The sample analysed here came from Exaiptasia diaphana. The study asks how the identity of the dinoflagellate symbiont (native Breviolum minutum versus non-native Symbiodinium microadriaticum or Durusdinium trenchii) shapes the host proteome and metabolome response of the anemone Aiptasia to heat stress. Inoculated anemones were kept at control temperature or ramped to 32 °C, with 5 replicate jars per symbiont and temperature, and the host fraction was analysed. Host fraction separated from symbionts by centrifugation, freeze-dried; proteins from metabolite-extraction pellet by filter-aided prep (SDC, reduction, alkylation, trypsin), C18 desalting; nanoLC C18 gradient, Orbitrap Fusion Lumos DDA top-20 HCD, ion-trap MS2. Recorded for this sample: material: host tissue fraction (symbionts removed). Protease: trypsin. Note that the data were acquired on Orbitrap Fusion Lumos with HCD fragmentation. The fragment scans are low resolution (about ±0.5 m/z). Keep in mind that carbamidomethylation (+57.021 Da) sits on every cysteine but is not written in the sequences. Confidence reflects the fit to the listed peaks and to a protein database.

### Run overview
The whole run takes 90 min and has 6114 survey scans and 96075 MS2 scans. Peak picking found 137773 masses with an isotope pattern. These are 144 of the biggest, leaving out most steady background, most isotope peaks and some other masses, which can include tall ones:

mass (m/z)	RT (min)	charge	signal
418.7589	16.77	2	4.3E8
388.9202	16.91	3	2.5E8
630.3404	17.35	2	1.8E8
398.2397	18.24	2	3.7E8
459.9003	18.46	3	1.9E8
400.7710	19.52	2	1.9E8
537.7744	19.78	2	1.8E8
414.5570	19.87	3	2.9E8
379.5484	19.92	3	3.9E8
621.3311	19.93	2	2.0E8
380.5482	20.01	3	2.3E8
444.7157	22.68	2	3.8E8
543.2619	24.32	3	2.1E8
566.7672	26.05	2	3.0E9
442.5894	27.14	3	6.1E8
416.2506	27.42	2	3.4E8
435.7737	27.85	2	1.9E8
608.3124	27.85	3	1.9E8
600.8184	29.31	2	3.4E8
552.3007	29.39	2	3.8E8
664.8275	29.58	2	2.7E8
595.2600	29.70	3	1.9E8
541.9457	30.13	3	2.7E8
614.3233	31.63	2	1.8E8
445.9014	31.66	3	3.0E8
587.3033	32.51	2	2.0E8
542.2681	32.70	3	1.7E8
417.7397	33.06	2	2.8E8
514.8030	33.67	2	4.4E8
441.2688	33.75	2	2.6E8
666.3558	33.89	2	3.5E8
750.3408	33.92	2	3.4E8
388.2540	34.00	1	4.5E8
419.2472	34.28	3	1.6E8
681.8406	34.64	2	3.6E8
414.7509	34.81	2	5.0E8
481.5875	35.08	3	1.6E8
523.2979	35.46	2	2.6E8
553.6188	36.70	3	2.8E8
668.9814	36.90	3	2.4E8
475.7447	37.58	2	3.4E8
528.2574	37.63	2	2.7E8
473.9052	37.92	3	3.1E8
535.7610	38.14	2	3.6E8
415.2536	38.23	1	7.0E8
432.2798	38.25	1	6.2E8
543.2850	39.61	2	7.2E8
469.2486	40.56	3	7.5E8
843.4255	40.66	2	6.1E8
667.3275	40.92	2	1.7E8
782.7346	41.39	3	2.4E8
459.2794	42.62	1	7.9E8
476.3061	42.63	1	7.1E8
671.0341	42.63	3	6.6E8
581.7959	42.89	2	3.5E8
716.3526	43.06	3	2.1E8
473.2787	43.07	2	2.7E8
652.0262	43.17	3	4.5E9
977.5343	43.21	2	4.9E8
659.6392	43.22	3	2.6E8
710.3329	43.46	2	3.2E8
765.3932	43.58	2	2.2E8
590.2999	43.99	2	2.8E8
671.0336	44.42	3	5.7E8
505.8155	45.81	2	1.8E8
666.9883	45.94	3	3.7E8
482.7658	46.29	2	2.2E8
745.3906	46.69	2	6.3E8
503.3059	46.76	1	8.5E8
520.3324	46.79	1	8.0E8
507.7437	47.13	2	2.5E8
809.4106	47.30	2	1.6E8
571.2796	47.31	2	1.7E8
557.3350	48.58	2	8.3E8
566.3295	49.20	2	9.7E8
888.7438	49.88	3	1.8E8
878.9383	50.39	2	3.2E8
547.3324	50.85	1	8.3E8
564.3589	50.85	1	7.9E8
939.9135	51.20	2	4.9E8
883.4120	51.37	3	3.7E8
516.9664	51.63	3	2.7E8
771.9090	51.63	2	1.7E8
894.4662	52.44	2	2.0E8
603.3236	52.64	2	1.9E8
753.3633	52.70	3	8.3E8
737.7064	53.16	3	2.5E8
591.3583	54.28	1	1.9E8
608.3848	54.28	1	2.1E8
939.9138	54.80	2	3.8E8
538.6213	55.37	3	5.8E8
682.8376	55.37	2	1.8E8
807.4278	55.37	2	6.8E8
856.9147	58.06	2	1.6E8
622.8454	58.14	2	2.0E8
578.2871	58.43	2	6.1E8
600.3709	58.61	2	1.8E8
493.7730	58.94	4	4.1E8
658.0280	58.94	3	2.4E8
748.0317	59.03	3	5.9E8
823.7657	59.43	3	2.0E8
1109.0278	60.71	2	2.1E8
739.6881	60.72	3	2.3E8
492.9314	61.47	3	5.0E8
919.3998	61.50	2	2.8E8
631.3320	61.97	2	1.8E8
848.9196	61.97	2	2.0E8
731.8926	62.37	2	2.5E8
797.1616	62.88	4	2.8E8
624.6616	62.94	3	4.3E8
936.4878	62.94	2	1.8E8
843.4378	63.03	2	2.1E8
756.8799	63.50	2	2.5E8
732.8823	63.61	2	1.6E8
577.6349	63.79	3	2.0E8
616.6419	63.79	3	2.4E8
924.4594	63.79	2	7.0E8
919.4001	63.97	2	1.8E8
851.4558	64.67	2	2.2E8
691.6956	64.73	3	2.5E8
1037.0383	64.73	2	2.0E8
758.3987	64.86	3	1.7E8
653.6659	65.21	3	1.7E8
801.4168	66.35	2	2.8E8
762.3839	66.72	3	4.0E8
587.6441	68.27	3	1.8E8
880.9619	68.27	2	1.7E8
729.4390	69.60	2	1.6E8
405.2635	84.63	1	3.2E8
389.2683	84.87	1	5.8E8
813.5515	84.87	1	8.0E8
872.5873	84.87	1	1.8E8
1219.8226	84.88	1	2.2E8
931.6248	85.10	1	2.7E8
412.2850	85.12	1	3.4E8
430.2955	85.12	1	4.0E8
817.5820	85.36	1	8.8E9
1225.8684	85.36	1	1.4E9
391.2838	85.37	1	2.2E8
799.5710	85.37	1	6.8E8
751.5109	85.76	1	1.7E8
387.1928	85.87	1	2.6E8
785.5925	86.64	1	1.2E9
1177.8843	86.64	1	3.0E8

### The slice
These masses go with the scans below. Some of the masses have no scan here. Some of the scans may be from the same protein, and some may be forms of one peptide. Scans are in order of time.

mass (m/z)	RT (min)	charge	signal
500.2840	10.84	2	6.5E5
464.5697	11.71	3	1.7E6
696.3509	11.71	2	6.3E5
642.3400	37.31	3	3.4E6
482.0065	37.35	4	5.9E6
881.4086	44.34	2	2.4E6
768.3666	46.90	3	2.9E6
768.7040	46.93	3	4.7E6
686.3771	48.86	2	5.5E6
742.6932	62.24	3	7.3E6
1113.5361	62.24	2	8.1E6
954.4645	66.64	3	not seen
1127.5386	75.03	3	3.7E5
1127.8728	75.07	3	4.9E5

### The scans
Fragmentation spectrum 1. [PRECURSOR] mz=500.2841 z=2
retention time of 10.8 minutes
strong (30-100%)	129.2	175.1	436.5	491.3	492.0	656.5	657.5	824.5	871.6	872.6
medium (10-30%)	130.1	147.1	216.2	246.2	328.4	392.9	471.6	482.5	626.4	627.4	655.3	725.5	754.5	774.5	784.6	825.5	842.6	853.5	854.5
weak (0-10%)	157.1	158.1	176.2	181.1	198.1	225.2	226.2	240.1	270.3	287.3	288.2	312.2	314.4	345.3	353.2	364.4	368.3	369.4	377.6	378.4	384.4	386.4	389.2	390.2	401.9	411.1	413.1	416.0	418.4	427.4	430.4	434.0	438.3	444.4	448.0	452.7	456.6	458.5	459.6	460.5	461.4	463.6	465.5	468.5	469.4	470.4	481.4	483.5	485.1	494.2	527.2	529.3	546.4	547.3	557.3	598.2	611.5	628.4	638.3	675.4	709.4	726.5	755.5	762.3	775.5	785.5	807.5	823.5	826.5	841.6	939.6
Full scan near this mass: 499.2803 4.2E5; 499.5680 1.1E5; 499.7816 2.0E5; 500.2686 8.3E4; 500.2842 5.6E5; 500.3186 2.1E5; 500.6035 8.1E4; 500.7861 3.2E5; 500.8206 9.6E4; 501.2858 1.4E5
Peak assignments: y1 +K (147.1) | y2 +V (246.2) | y3 +V (345.3) | y4 +H (482.5) | y5 +E (611.5) | y6 +Y (774.5) | y7 +P (871.6) | y7^2 (436.5) | b2 +KP (226.2) | b5 +YEH (655.3) | b6 +V (754.5) | b7 +V (853.5) | y1-H2O (129.2) | b5-NH3 (638.3) | b5^2 or y3-NH3 (328.4) | prec-H2O^2 (491.3) | y4 M+1 (483.5) | b6 M+1 (755.5) | y6 M+1 (775.5) | y7 M+1 (872.6)
Shortlist: {"KPYEHVVK": "confident, 99%"}
Source protein: alanine transaminase (A0A913XAF4)

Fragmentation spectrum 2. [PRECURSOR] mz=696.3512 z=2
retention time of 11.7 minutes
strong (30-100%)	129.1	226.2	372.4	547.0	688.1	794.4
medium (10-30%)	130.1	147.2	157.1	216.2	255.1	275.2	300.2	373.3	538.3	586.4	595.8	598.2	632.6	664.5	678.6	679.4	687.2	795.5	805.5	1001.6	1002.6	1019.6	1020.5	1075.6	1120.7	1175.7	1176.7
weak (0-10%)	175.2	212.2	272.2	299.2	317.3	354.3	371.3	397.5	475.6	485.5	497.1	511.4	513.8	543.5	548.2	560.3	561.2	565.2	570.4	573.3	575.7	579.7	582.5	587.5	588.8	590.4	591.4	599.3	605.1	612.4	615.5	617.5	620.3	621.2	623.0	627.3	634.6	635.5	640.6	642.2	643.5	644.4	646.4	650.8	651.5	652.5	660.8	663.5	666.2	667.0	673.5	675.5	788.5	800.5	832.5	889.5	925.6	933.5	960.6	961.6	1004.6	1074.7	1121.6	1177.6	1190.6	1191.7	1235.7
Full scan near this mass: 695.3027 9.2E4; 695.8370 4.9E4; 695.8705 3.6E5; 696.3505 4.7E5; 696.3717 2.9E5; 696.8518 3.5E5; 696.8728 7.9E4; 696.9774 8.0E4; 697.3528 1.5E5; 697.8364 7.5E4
Peak assignments: y1 +R (175.2) | y4 +CQP (560.3) | y6 +PH (794.4) | y8^2 +AR (511.4) | y9^2 +A (547.0) | b3 +AID (300.2) | b4 +A (371.3) | b6 +AR (598.2) | b8 +PH (832.5) | b10 +CQ (1120.7) | y2-NH3 (255.1) | y7-NH3 (933.5) | y9-NH3 (1075.6) | y10-NH3 (1190.6) | a2 or y1-H2O (157.1) | prec-H2O^2 (687.2) | b6 M+1 (599.3) | y6 M+1 (795.5) | b10 M+1 (1121.6) | y10-NH3 M+1 (1191.7)
Shortlist: {"AIDAARPHCQPR": "confident, 99%"}
Source protein: alanine transaminase (A0A913XAF4)

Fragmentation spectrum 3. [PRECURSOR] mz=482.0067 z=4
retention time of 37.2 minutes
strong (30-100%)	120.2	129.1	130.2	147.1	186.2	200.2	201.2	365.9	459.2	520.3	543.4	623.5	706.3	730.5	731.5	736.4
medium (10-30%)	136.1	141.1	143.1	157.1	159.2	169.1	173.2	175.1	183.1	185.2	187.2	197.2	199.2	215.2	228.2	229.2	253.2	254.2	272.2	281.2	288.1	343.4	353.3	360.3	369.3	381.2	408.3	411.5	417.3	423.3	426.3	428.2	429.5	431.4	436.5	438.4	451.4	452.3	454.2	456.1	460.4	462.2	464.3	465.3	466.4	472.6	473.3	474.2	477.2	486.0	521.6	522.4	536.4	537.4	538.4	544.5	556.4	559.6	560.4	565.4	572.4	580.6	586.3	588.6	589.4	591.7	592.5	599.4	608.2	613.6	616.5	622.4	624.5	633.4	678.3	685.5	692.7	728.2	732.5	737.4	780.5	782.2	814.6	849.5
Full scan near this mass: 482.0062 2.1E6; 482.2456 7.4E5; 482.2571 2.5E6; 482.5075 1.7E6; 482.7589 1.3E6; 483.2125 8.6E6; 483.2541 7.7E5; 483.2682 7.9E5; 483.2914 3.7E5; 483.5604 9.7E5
Peak assignments: y1 +R (175.1) | y2 +P (272.2) | y4 +TF (520.3) | y5 +L (633.4) | y6 +P (730.5) | y6^2 (365.9) | y10^2 (588.6) | y12^2 +HA (692.7) | y13^2 +A (728.2) | y15^3 +GD (543.4) | b2 +AN (186.2) | F immonium (120.2) | y6 M+1 (731.5)
Shortlist: {"ANIGDAHALGM[Oxidation]KPLTFPR": "confident, 99%"}
Source protein: alanine transaminase (A0A913XAF4)

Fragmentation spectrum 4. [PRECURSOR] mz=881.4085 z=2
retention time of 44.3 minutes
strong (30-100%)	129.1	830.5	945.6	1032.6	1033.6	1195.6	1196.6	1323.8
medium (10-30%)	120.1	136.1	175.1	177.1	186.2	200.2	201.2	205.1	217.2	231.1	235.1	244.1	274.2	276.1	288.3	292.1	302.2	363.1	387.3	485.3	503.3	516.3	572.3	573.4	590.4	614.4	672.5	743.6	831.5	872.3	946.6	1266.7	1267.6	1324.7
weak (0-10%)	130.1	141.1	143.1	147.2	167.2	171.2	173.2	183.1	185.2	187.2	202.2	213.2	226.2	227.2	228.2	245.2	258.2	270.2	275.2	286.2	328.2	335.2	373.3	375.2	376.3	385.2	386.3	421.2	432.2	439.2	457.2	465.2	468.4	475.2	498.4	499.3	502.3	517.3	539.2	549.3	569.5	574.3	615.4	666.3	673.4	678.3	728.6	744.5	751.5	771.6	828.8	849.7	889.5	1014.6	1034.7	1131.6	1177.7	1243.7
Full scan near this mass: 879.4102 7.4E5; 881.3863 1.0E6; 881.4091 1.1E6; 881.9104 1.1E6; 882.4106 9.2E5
Peak assignments: y1 +R (175.1) | y2 +I (288.3) | y3 +V (387.3) | y4 +E (516.3) | y6 +GV (672.5) | y7 +A (743.6) | y8 +S (830.5) | y9 +D (945.6) | y10 +S (1032.6) | y11 +Y (1195.6) | y12 +A (1266.7) | y13 +G (1323.8) | b2 +GF (205.1) | b3 +S (292.1) | b4 +M[Oxidation] (439.2) | y2-H2O (270.2) | y10-H2O (1014.6) | y11-H2O (1177.7) | b3-H2O (274.2) | b4-H2O (421.2) | b6-H2O (549.3) | a2 (177.1) | a5 (468.4) | a6 (539.2) | F immonium (120.1) | Y immonium (136.1) | y4 M+1 (517.3) | y6 M+1 (673.4) | y7 M+1 (744.5) | y8 M+1 (831.5) | y9 M+1 (946.6) | y10 M+1 (1033.6) | y11 M+1 (1196.6) | y12 M+1 (1267.6) | y13 M+1 (1324.7)
Shortlist: {"GFSM[Oxidation]GAYSDSAGVEVIR": "confident, 99%"}
Source protein: alanine transaminase (A0A913XAF4)

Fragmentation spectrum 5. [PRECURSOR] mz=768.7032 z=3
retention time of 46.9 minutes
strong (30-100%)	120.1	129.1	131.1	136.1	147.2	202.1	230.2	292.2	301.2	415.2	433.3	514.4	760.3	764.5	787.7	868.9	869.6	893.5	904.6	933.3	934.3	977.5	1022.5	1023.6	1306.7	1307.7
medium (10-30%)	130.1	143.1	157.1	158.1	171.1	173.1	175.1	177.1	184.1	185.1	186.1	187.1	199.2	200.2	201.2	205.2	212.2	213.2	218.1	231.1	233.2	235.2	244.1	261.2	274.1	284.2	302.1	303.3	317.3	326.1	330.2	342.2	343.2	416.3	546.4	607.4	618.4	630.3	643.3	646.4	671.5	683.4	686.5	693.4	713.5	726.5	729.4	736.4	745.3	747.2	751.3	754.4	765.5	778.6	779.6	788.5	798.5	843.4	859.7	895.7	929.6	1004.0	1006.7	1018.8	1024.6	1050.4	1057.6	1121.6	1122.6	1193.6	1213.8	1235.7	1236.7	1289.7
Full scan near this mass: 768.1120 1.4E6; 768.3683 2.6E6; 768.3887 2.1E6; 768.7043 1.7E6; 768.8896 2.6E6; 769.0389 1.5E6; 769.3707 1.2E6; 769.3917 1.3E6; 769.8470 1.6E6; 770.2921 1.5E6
Peak assignments: y1 +K (147.2) | y2 +A (218.1) | y3 +V (317.3) | y9 (1057.6) | y11 +GV (1213.8) | y11^2 (607.4) | y12^2 +A (643.3) | y13^2 +S (686.5) | y15^2 +SD (787.7) | y16^2 +Y (868.9) | y17^2 +A (904.6) | y18^2 +G (933.3) | y19^2 +M[Oxidation] (1006.7) | b2 +GF (205.2) | b3 +S (292.2) | y1-H2O (129.1) | y2-H2O (200.2) | b3-H2O (274.1) | a2 (177.1) | y7^2 or y4-NH3 (415.2) | F immonium (120.1) | Y immonium (136.1)
Shortlist: {"GFSM[Oxidation]GAYSDSAGVEVIRQDVAK picked at isotope +1": "confident, 99%"}
Source protein: alanine transaminase (A0A913XAF4)

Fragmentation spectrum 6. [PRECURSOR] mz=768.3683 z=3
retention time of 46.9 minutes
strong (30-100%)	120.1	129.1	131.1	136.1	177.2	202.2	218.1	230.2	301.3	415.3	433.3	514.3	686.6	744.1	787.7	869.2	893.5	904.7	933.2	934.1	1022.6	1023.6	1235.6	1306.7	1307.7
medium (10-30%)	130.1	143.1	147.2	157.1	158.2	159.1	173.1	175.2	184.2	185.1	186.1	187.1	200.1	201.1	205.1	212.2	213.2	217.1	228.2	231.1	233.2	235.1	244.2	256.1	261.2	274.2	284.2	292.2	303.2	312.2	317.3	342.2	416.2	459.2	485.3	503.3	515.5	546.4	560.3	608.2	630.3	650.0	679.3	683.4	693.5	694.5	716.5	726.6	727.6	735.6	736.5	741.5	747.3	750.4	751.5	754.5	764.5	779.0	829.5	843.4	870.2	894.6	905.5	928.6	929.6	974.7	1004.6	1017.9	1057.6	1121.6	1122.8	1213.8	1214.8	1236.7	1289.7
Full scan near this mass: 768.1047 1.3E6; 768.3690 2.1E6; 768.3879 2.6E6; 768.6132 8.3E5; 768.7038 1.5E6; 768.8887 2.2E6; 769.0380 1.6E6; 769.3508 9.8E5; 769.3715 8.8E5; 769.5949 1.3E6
Compared with scan 4, the neutral mass is about 541.28 Da heavier. The peaks in common include that scan's b2 and b3. Shifted by that mass: that scan's y1 to 716.5 (y6 here), y2 to 829.5 (y7 here), y3 to 928.6 (y8 here), y4 to 1057.6 (y9 here), y6 to 1213.8 (y11 here).
Peak assignments: y1 +K (147.2) | y2 +A (218.1) | y3 +V (317.3) | y5 +QD (560.3) | y6 +R (716.5) | y7 +I (829.5) | y8 +V (928.6) | y9 +E (1057.6) | y11 +GV (1213.8) | y13^2 +SA (686.6) | y14^2 +D (744.1) | y15^2 +S (787.7) | y16^2 +Y (869.2) | y17^2 +A (904.7) | y18^2 +G (933.2) | b2 +GF (205.1) | b3 +S (292.2) | y1-H2O (129.1) | y2-H2O (200.1) | y2-NH3 (201.1) | b3-H2O (274.2) | a2 (177.2) | y7^2 or y4-NH3 (415.3) | F immonium (120.1) | Y immonium (136.1) | y11 M+1 (1214.8)
Shortlist: {"GFSM[Oxidation]GAYSDSAGVEVIRQDVAK": "confident, 99%"}
Source protein: alanine transaminase (A0A913XAF4)

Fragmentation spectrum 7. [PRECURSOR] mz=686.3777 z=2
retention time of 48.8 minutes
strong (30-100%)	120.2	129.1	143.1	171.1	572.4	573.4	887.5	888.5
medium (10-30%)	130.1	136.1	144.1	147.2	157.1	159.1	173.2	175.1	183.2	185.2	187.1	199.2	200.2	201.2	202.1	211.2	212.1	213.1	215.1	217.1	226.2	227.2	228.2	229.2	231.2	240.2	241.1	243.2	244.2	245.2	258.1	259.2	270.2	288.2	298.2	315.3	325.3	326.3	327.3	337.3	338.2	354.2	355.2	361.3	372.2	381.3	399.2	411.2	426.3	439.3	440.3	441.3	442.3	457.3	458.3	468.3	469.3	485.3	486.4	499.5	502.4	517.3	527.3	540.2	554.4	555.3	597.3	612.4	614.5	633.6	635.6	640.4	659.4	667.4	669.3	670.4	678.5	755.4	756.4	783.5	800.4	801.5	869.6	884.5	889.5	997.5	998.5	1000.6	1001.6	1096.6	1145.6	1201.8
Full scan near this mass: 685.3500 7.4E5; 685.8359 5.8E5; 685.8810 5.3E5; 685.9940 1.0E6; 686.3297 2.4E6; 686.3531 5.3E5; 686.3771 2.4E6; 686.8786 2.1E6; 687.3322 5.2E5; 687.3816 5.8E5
Peak assignments: y1 +K (147.2) | y3 +LT (361.3) | y8 (887.5) | y9 +I (1000.6) | y11 +SN (1201.8) | b2 +GI (171.1) | b3 +S (258.1) | b4 +N (372.2) | b5 +I (485.3) | y1-H2O (129.1) | y6-H2O (667.4) | b3-H2O (240.2) | b4-H2O (354.2) | b4-NH3 (355.2) | b5-NH3 (468.3) | b7-H2O (669.3) | a2 (143.1) | a5 or y4-H2O (457.3) | y5-H2O or b6-H2O (554.4) | b6-NH3 or y5-NH3 (555.3) | y5 or b6 (572.4) | y7 or b8 (800.4) | y10-H2O or a11 (1096.6) | y8 M+1 (888.5) | y9 M+1 (1001.6)
Shortlist: {"GISNISDIPNLTK": "confident, 99%"}
Source protein: Disease resistance R13L4/SHOC-2-like LRR domain-containing protein (A0A913WRL7)

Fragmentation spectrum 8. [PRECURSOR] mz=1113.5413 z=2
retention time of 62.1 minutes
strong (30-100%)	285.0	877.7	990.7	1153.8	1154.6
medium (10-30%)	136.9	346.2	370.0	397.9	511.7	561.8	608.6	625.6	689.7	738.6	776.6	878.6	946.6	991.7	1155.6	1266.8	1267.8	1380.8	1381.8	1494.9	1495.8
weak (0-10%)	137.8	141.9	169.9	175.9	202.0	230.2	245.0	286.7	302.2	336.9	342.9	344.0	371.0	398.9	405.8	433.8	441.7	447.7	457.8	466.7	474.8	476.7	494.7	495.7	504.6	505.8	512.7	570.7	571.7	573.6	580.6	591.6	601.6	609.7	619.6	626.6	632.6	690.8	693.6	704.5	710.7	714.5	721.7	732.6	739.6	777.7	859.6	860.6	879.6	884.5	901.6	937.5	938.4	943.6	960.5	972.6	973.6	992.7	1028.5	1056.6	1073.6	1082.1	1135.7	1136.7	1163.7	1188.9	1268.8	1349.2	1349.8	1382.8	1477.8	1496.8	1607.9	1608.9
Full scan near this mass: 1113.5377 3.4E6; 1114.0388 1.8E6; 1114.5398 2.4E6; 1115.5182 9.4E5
Peak assignments: y6 (632.6) | y7 +G (689.7) | y8 +S (776.6) | y9 +T (877.7) | y10 +L (990.7) | y11 +Y (1153.8) | y12 +I (1266.8) | y13 +N (1380.8) | y14 +N (1494.9) | y15 +I (1607.9) | b6 (619.6) | b7 +I (732.6) | b9 +NN (960.5) | b10 +I (1073.6) | b12 +YL (1349.8) | y9-H2O (859.6) | y9-NH3 (860.6) | y10-H2O (972.6) | y11-H2O (1135.7) | y14-NH3 (1477.8) | b7-H2O (714.5) | b9-NH3 (943.6) | b10-NH3 (1056.6) | a7 (704.5) | y7 M+1 (690.8) | y8 M+1 (777.7) | y9 M+1 (878.6) | y10 M+1 (991.7) | y11 M+1 (1154.6) | y12 M+1 (1267.8) | y13 M+1 (1381.8) | y14 M+1 (1495.8) | y15 M+1 (1608.9)
Shortlist: {"DGYPADINNIYLTSGASEGIR": "confident, 99%"}
Source protein: alanine transaminase (A0A913XAF4)

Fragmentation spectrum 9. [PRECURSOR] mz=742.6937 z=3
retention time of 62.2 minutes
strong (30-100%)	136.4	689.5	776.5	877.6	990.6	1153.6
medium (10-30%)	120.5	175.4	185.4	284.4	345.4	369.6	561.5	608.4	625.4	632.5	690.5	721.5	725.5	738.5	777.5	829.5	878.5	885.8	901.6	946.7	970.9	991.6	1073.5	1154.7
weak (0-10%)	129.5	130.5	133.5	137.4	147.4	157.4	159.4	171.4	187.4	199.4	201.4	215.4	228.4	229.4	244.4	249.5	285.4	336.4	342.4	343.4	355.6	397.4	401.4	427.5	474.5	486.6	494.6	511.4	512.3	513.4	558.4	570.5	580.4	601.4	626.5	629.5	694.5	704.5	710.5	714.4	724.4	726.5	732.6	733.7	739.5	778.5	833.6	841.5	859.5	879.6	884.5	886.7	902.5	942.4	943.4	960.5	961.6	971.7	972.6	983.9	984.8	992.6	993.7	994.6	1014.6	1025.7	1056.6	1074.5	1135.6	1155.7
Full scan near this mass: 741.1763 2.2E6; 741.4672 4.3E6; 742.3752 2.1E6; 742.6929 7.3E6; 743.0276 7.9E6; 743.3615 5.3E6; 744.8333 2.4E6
Same neutral mass as scan 8, at another charge and at about the same time. Recurring here: scan 8's b9, b10, y6, y7, y8, y9, y10 and y11.
Peak assignments: y1 +R (175.4) | y3 +GI (345.4) | y4 +E (474.5) | y5 +S (561.5) | y6 +A (632.5) | y7 +G (689.5) | y8 +S (776.5) | y9 +T (877.6) | y10 +L (990.6) | y11 +Y (1153.6) | b3 +DGY (336.4) | b7 (732.6) | b9 +NN (960.5) | b10 +I (1073.5) | b16^2 (833.6) | b6-H2O (601.4) | b7-H2O (714.4) | b8-NH3 (829.5) | Y immonium (136.4) | y7 M+1 (690.5) | y8 M+1 (777.5) | y9 M+1 (878.5) | b9 M+1 (961.6) | y10 M+1 (991.6) | b10 M+1 (1074.5) | y11 M+1 (1154.7)
Shortlist: {"DGYPADINNIYLTSGASEGIR": "confident, 99%"}
Source protein: alanine transaminase (A0A913XAF4)

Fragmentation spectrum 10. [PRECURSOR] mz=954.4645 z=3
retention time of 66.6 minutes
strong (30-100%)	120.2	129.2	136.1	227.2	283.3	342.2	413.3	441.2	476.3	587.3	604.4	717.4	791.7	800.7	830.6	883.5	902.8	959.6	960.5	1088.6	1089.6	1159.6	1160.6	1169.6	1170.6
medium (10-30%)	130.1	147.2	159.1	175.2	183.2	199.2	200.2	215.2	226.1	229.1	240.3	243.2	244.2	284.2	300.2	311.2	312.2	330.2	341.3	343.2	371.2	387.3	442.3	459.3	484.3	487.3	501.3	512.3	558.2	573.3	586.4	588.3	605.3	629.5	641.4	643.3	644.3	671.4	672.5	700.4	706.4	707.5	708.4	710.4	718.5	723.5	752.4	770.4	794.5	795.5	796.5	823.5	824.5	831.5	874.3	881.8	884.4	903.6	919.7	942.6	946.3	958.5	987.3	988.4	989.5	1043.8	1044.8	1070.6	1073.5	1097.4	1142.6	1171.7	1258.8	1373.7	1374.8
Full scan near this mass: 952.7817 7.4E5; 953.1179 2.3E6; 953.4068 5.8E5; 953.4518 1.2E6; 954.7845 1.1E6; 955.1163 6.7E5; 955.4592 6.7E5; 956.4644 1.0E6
Peak assignments: y1 +K (147.2) | y7 (800.7) | y17^2 (958.5) | b4 (487.3) | b6 +TE (717.4) | b15^2 (874.3) | b19^2 (1088.6) | y1-H2O (129.2) | b7 or b14^2 (830.6) | Y immonium (136.1) | b6 M+1 (718.5)
Shortlist: {"EHGYTELDLCDRGISNISDIPNLTK picked at isotope +1": "unlikely, 35%"}
Source protein: Disease resistance R13L4/SHOC-2-like LRR domain-containing protein (A0A913WRL7), if the peptide is right

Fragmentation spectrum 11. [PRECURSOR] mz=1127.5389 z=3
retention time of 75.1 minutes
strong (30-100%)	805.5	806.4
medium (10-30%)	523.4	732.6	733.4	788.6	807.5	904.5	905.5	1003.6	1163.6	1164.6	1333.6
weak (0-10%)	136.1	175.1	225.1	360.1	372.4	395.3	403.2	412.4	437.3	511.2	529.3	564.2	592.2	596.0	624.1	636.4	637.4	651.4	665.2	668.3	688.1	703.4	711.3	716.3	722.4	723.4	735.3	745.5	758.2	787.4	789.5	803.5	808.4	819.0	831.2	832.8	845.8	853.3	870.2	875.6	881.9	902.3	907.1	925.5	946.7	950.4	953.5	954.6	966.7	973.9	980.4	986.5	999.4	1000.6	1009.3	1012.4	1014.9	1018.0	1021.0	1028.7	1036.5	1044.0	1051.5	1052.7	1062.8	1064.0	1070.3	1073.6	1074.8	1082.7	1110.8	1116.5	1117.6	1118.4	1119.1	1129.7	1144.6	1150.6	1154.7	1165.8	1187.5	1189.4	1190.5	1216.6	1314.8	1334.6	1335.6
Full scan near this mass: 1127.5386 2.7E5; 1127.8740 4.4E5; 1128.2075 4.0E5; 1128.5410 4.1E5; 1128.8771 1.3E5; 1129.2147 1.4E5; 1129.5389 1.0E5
Peak assignments: y1 +R (175.1) | y6 (651.4) | y8 +PG (805.5) | y9 +V (904.5) | y10 +V (1003.6) | y11 +C (1163.6) | y13 +GL (1333.6) | b2 +SH (225.1) | b4 +GL (395.3) | b5 +Q (523.4) | b9 (953.5) | b10 +Y (1116.5) | b11 +A (1187.5) | b13^2 +M[Oxidation]E (732.6) | y8-H2O (787.4) | Y immonium (136.1) | y9 M+1 (905.5) | y11 M+1 (1164.6)
Shortlist: {"SHGLQPDAFYAM[Oxidation]ELLEQTGLCVVPGSGFGQR": "confident, 99%"}
Source protein: alanine transaminase (A0A913XAF4)

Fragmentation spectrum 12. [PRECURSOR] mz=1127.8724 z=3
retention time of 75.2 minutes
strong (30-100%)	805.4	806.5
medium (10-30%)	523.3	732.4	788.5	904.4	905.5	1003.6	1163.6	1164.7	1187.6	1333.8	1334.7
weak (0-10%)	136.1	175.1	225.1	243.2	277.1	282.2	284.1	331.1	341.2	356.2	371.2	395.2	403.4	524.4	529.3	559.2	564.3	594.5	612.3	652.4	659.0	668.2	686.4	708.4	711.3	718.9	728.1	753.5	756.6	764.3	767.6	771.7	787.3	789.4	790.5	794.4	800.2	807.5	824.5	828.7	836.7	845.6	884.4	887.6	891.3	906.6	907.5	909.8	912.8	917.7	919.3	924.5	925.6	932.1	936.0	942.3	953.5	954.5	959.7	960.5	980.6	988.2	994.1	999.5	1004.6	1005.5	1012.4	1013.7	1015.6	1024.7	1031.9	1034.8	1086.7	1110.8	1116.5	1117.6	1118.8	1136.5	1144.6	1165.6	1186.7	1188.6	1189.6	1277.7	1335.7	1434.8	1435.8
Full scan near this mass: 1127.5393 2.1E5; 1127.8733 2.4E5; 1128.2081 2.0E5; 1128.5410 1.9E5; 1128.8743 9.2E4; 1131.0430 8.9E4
Peak assignments: y1 +R (175.1) | y5 (564.3) | y7 +GS (708.4) | y8 +P (805.4) | y9 +V (904.4) | y10 +V (1003.6) | y11 +C (1163.6) | y13 +GL (1333.8) | y14 +T (1434.8) | y18^2 (959.7) | b2 +SH (225.1) | b3 +G (282.2) | b4 +L (395.2) | b5 +Q (523.3) | b9 (953.5) | b10 +Y (1116.5) | b11 +A (1187.6) | b13^2 +M[Oxidation]E (732.4) | b15^2 +LL (845.6) | b8-H2O or y8-NH3 (788.5) | Y immonium (136.1) | b5 M+1 (524.4) | y9 M+1 (905.5) | b9 M+1 (954.5) | y10 M+1 (1004.6) | b10 M+1 (1117.6) | y11 M+1 (1164.7) | b11 M+1 (1188.6) | y14 M+1 (1435.8)
Shortlist: {"SHGLQPDAFYAM[Oxidation]ELLEQTGLCVVPGSGFGQR picked at isotope +1": "confident, 99%"}
Source protein: alanine transaminase (A0A913XAF4)

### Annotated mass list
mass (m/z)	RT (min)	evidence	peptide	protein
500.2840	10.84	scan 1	KPYEHVVK	alanine transaminase (A0A913XAF4)
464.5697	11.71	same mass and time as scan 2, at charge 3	AIDAARPHCQPR	alanine transaminase (A0A913XAF4)
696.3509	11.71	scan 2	AIDAARPHCQPR	alanine transaminase (A0A913XAF4)
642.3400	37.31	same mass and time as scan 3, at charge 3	ANIGDAHALGM[Oxidation]KPLTFPR	alanine transaminase (A0A913XAF4)
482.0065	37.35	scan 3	ANIGDAHALGM[Oxidation]KPLTFPR	alanine transaminase (A0A913XAF4)
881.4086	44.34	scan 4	GFSM[Oxidation]GAYSDSAGVEVIR	alanine transaminase (A0A913XAF4)
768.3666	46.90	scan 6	GFSM[Oxidation]GAYSDSAGVEVIRQDVAK	alanine transaminase (A0A913XAF4)
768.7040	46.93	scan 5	GFSM[Oxidation]GAYSDSAGVEVIRQDVAK picked at isotope +1	alanine transaminase (A0A913XAF4)
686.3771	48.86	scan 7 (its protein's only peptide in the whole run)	GISNISDIPNLTK	Disease resistance R13L4/SHOC-2-like LRR domain-containing protein (A0A913WRL7) (rests on one peptide)
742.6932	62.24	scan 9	DGYPADINNIYLTSGASEGIR	alanine transaminase (A0A913XAF4)
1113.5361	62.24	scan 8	DGYPADINNIYLTSGASEGIR	alanine transaminase (A0A913XAF4)
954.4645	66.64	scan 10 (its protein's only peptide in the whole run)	EHGYTELDLCDRGISNISDIPNLTK picked at isotope +1 (only a guess)	Disease resistance R13L4/SHOC-2-like LRR domain-containing protein (A0A913WRL7), if the peptide is right (rests on one peptide)
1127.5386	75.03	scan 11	SHGLQPDAFYAM[Oxidation]ELLEQTGLCVVPGSGFGQR	alanine transaminase (A0A913XAF4)
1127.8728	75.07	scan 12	SHGLQPDAFYAM[Oxidation]ELLEQTGLCVVPGSGFGQR picked at isotope +1	alanine transaminase (A0A913XAF4)

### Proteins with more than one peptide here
- Scans 1, 2, 3, 4, 5, 6, 8, 9, 11 and 12: 7 peptides of alanine transaminase (A0A913XAF4). These scans cover residues 79-104, 138-159, 165-185, 246-257 and 451-481 of its 517 residues.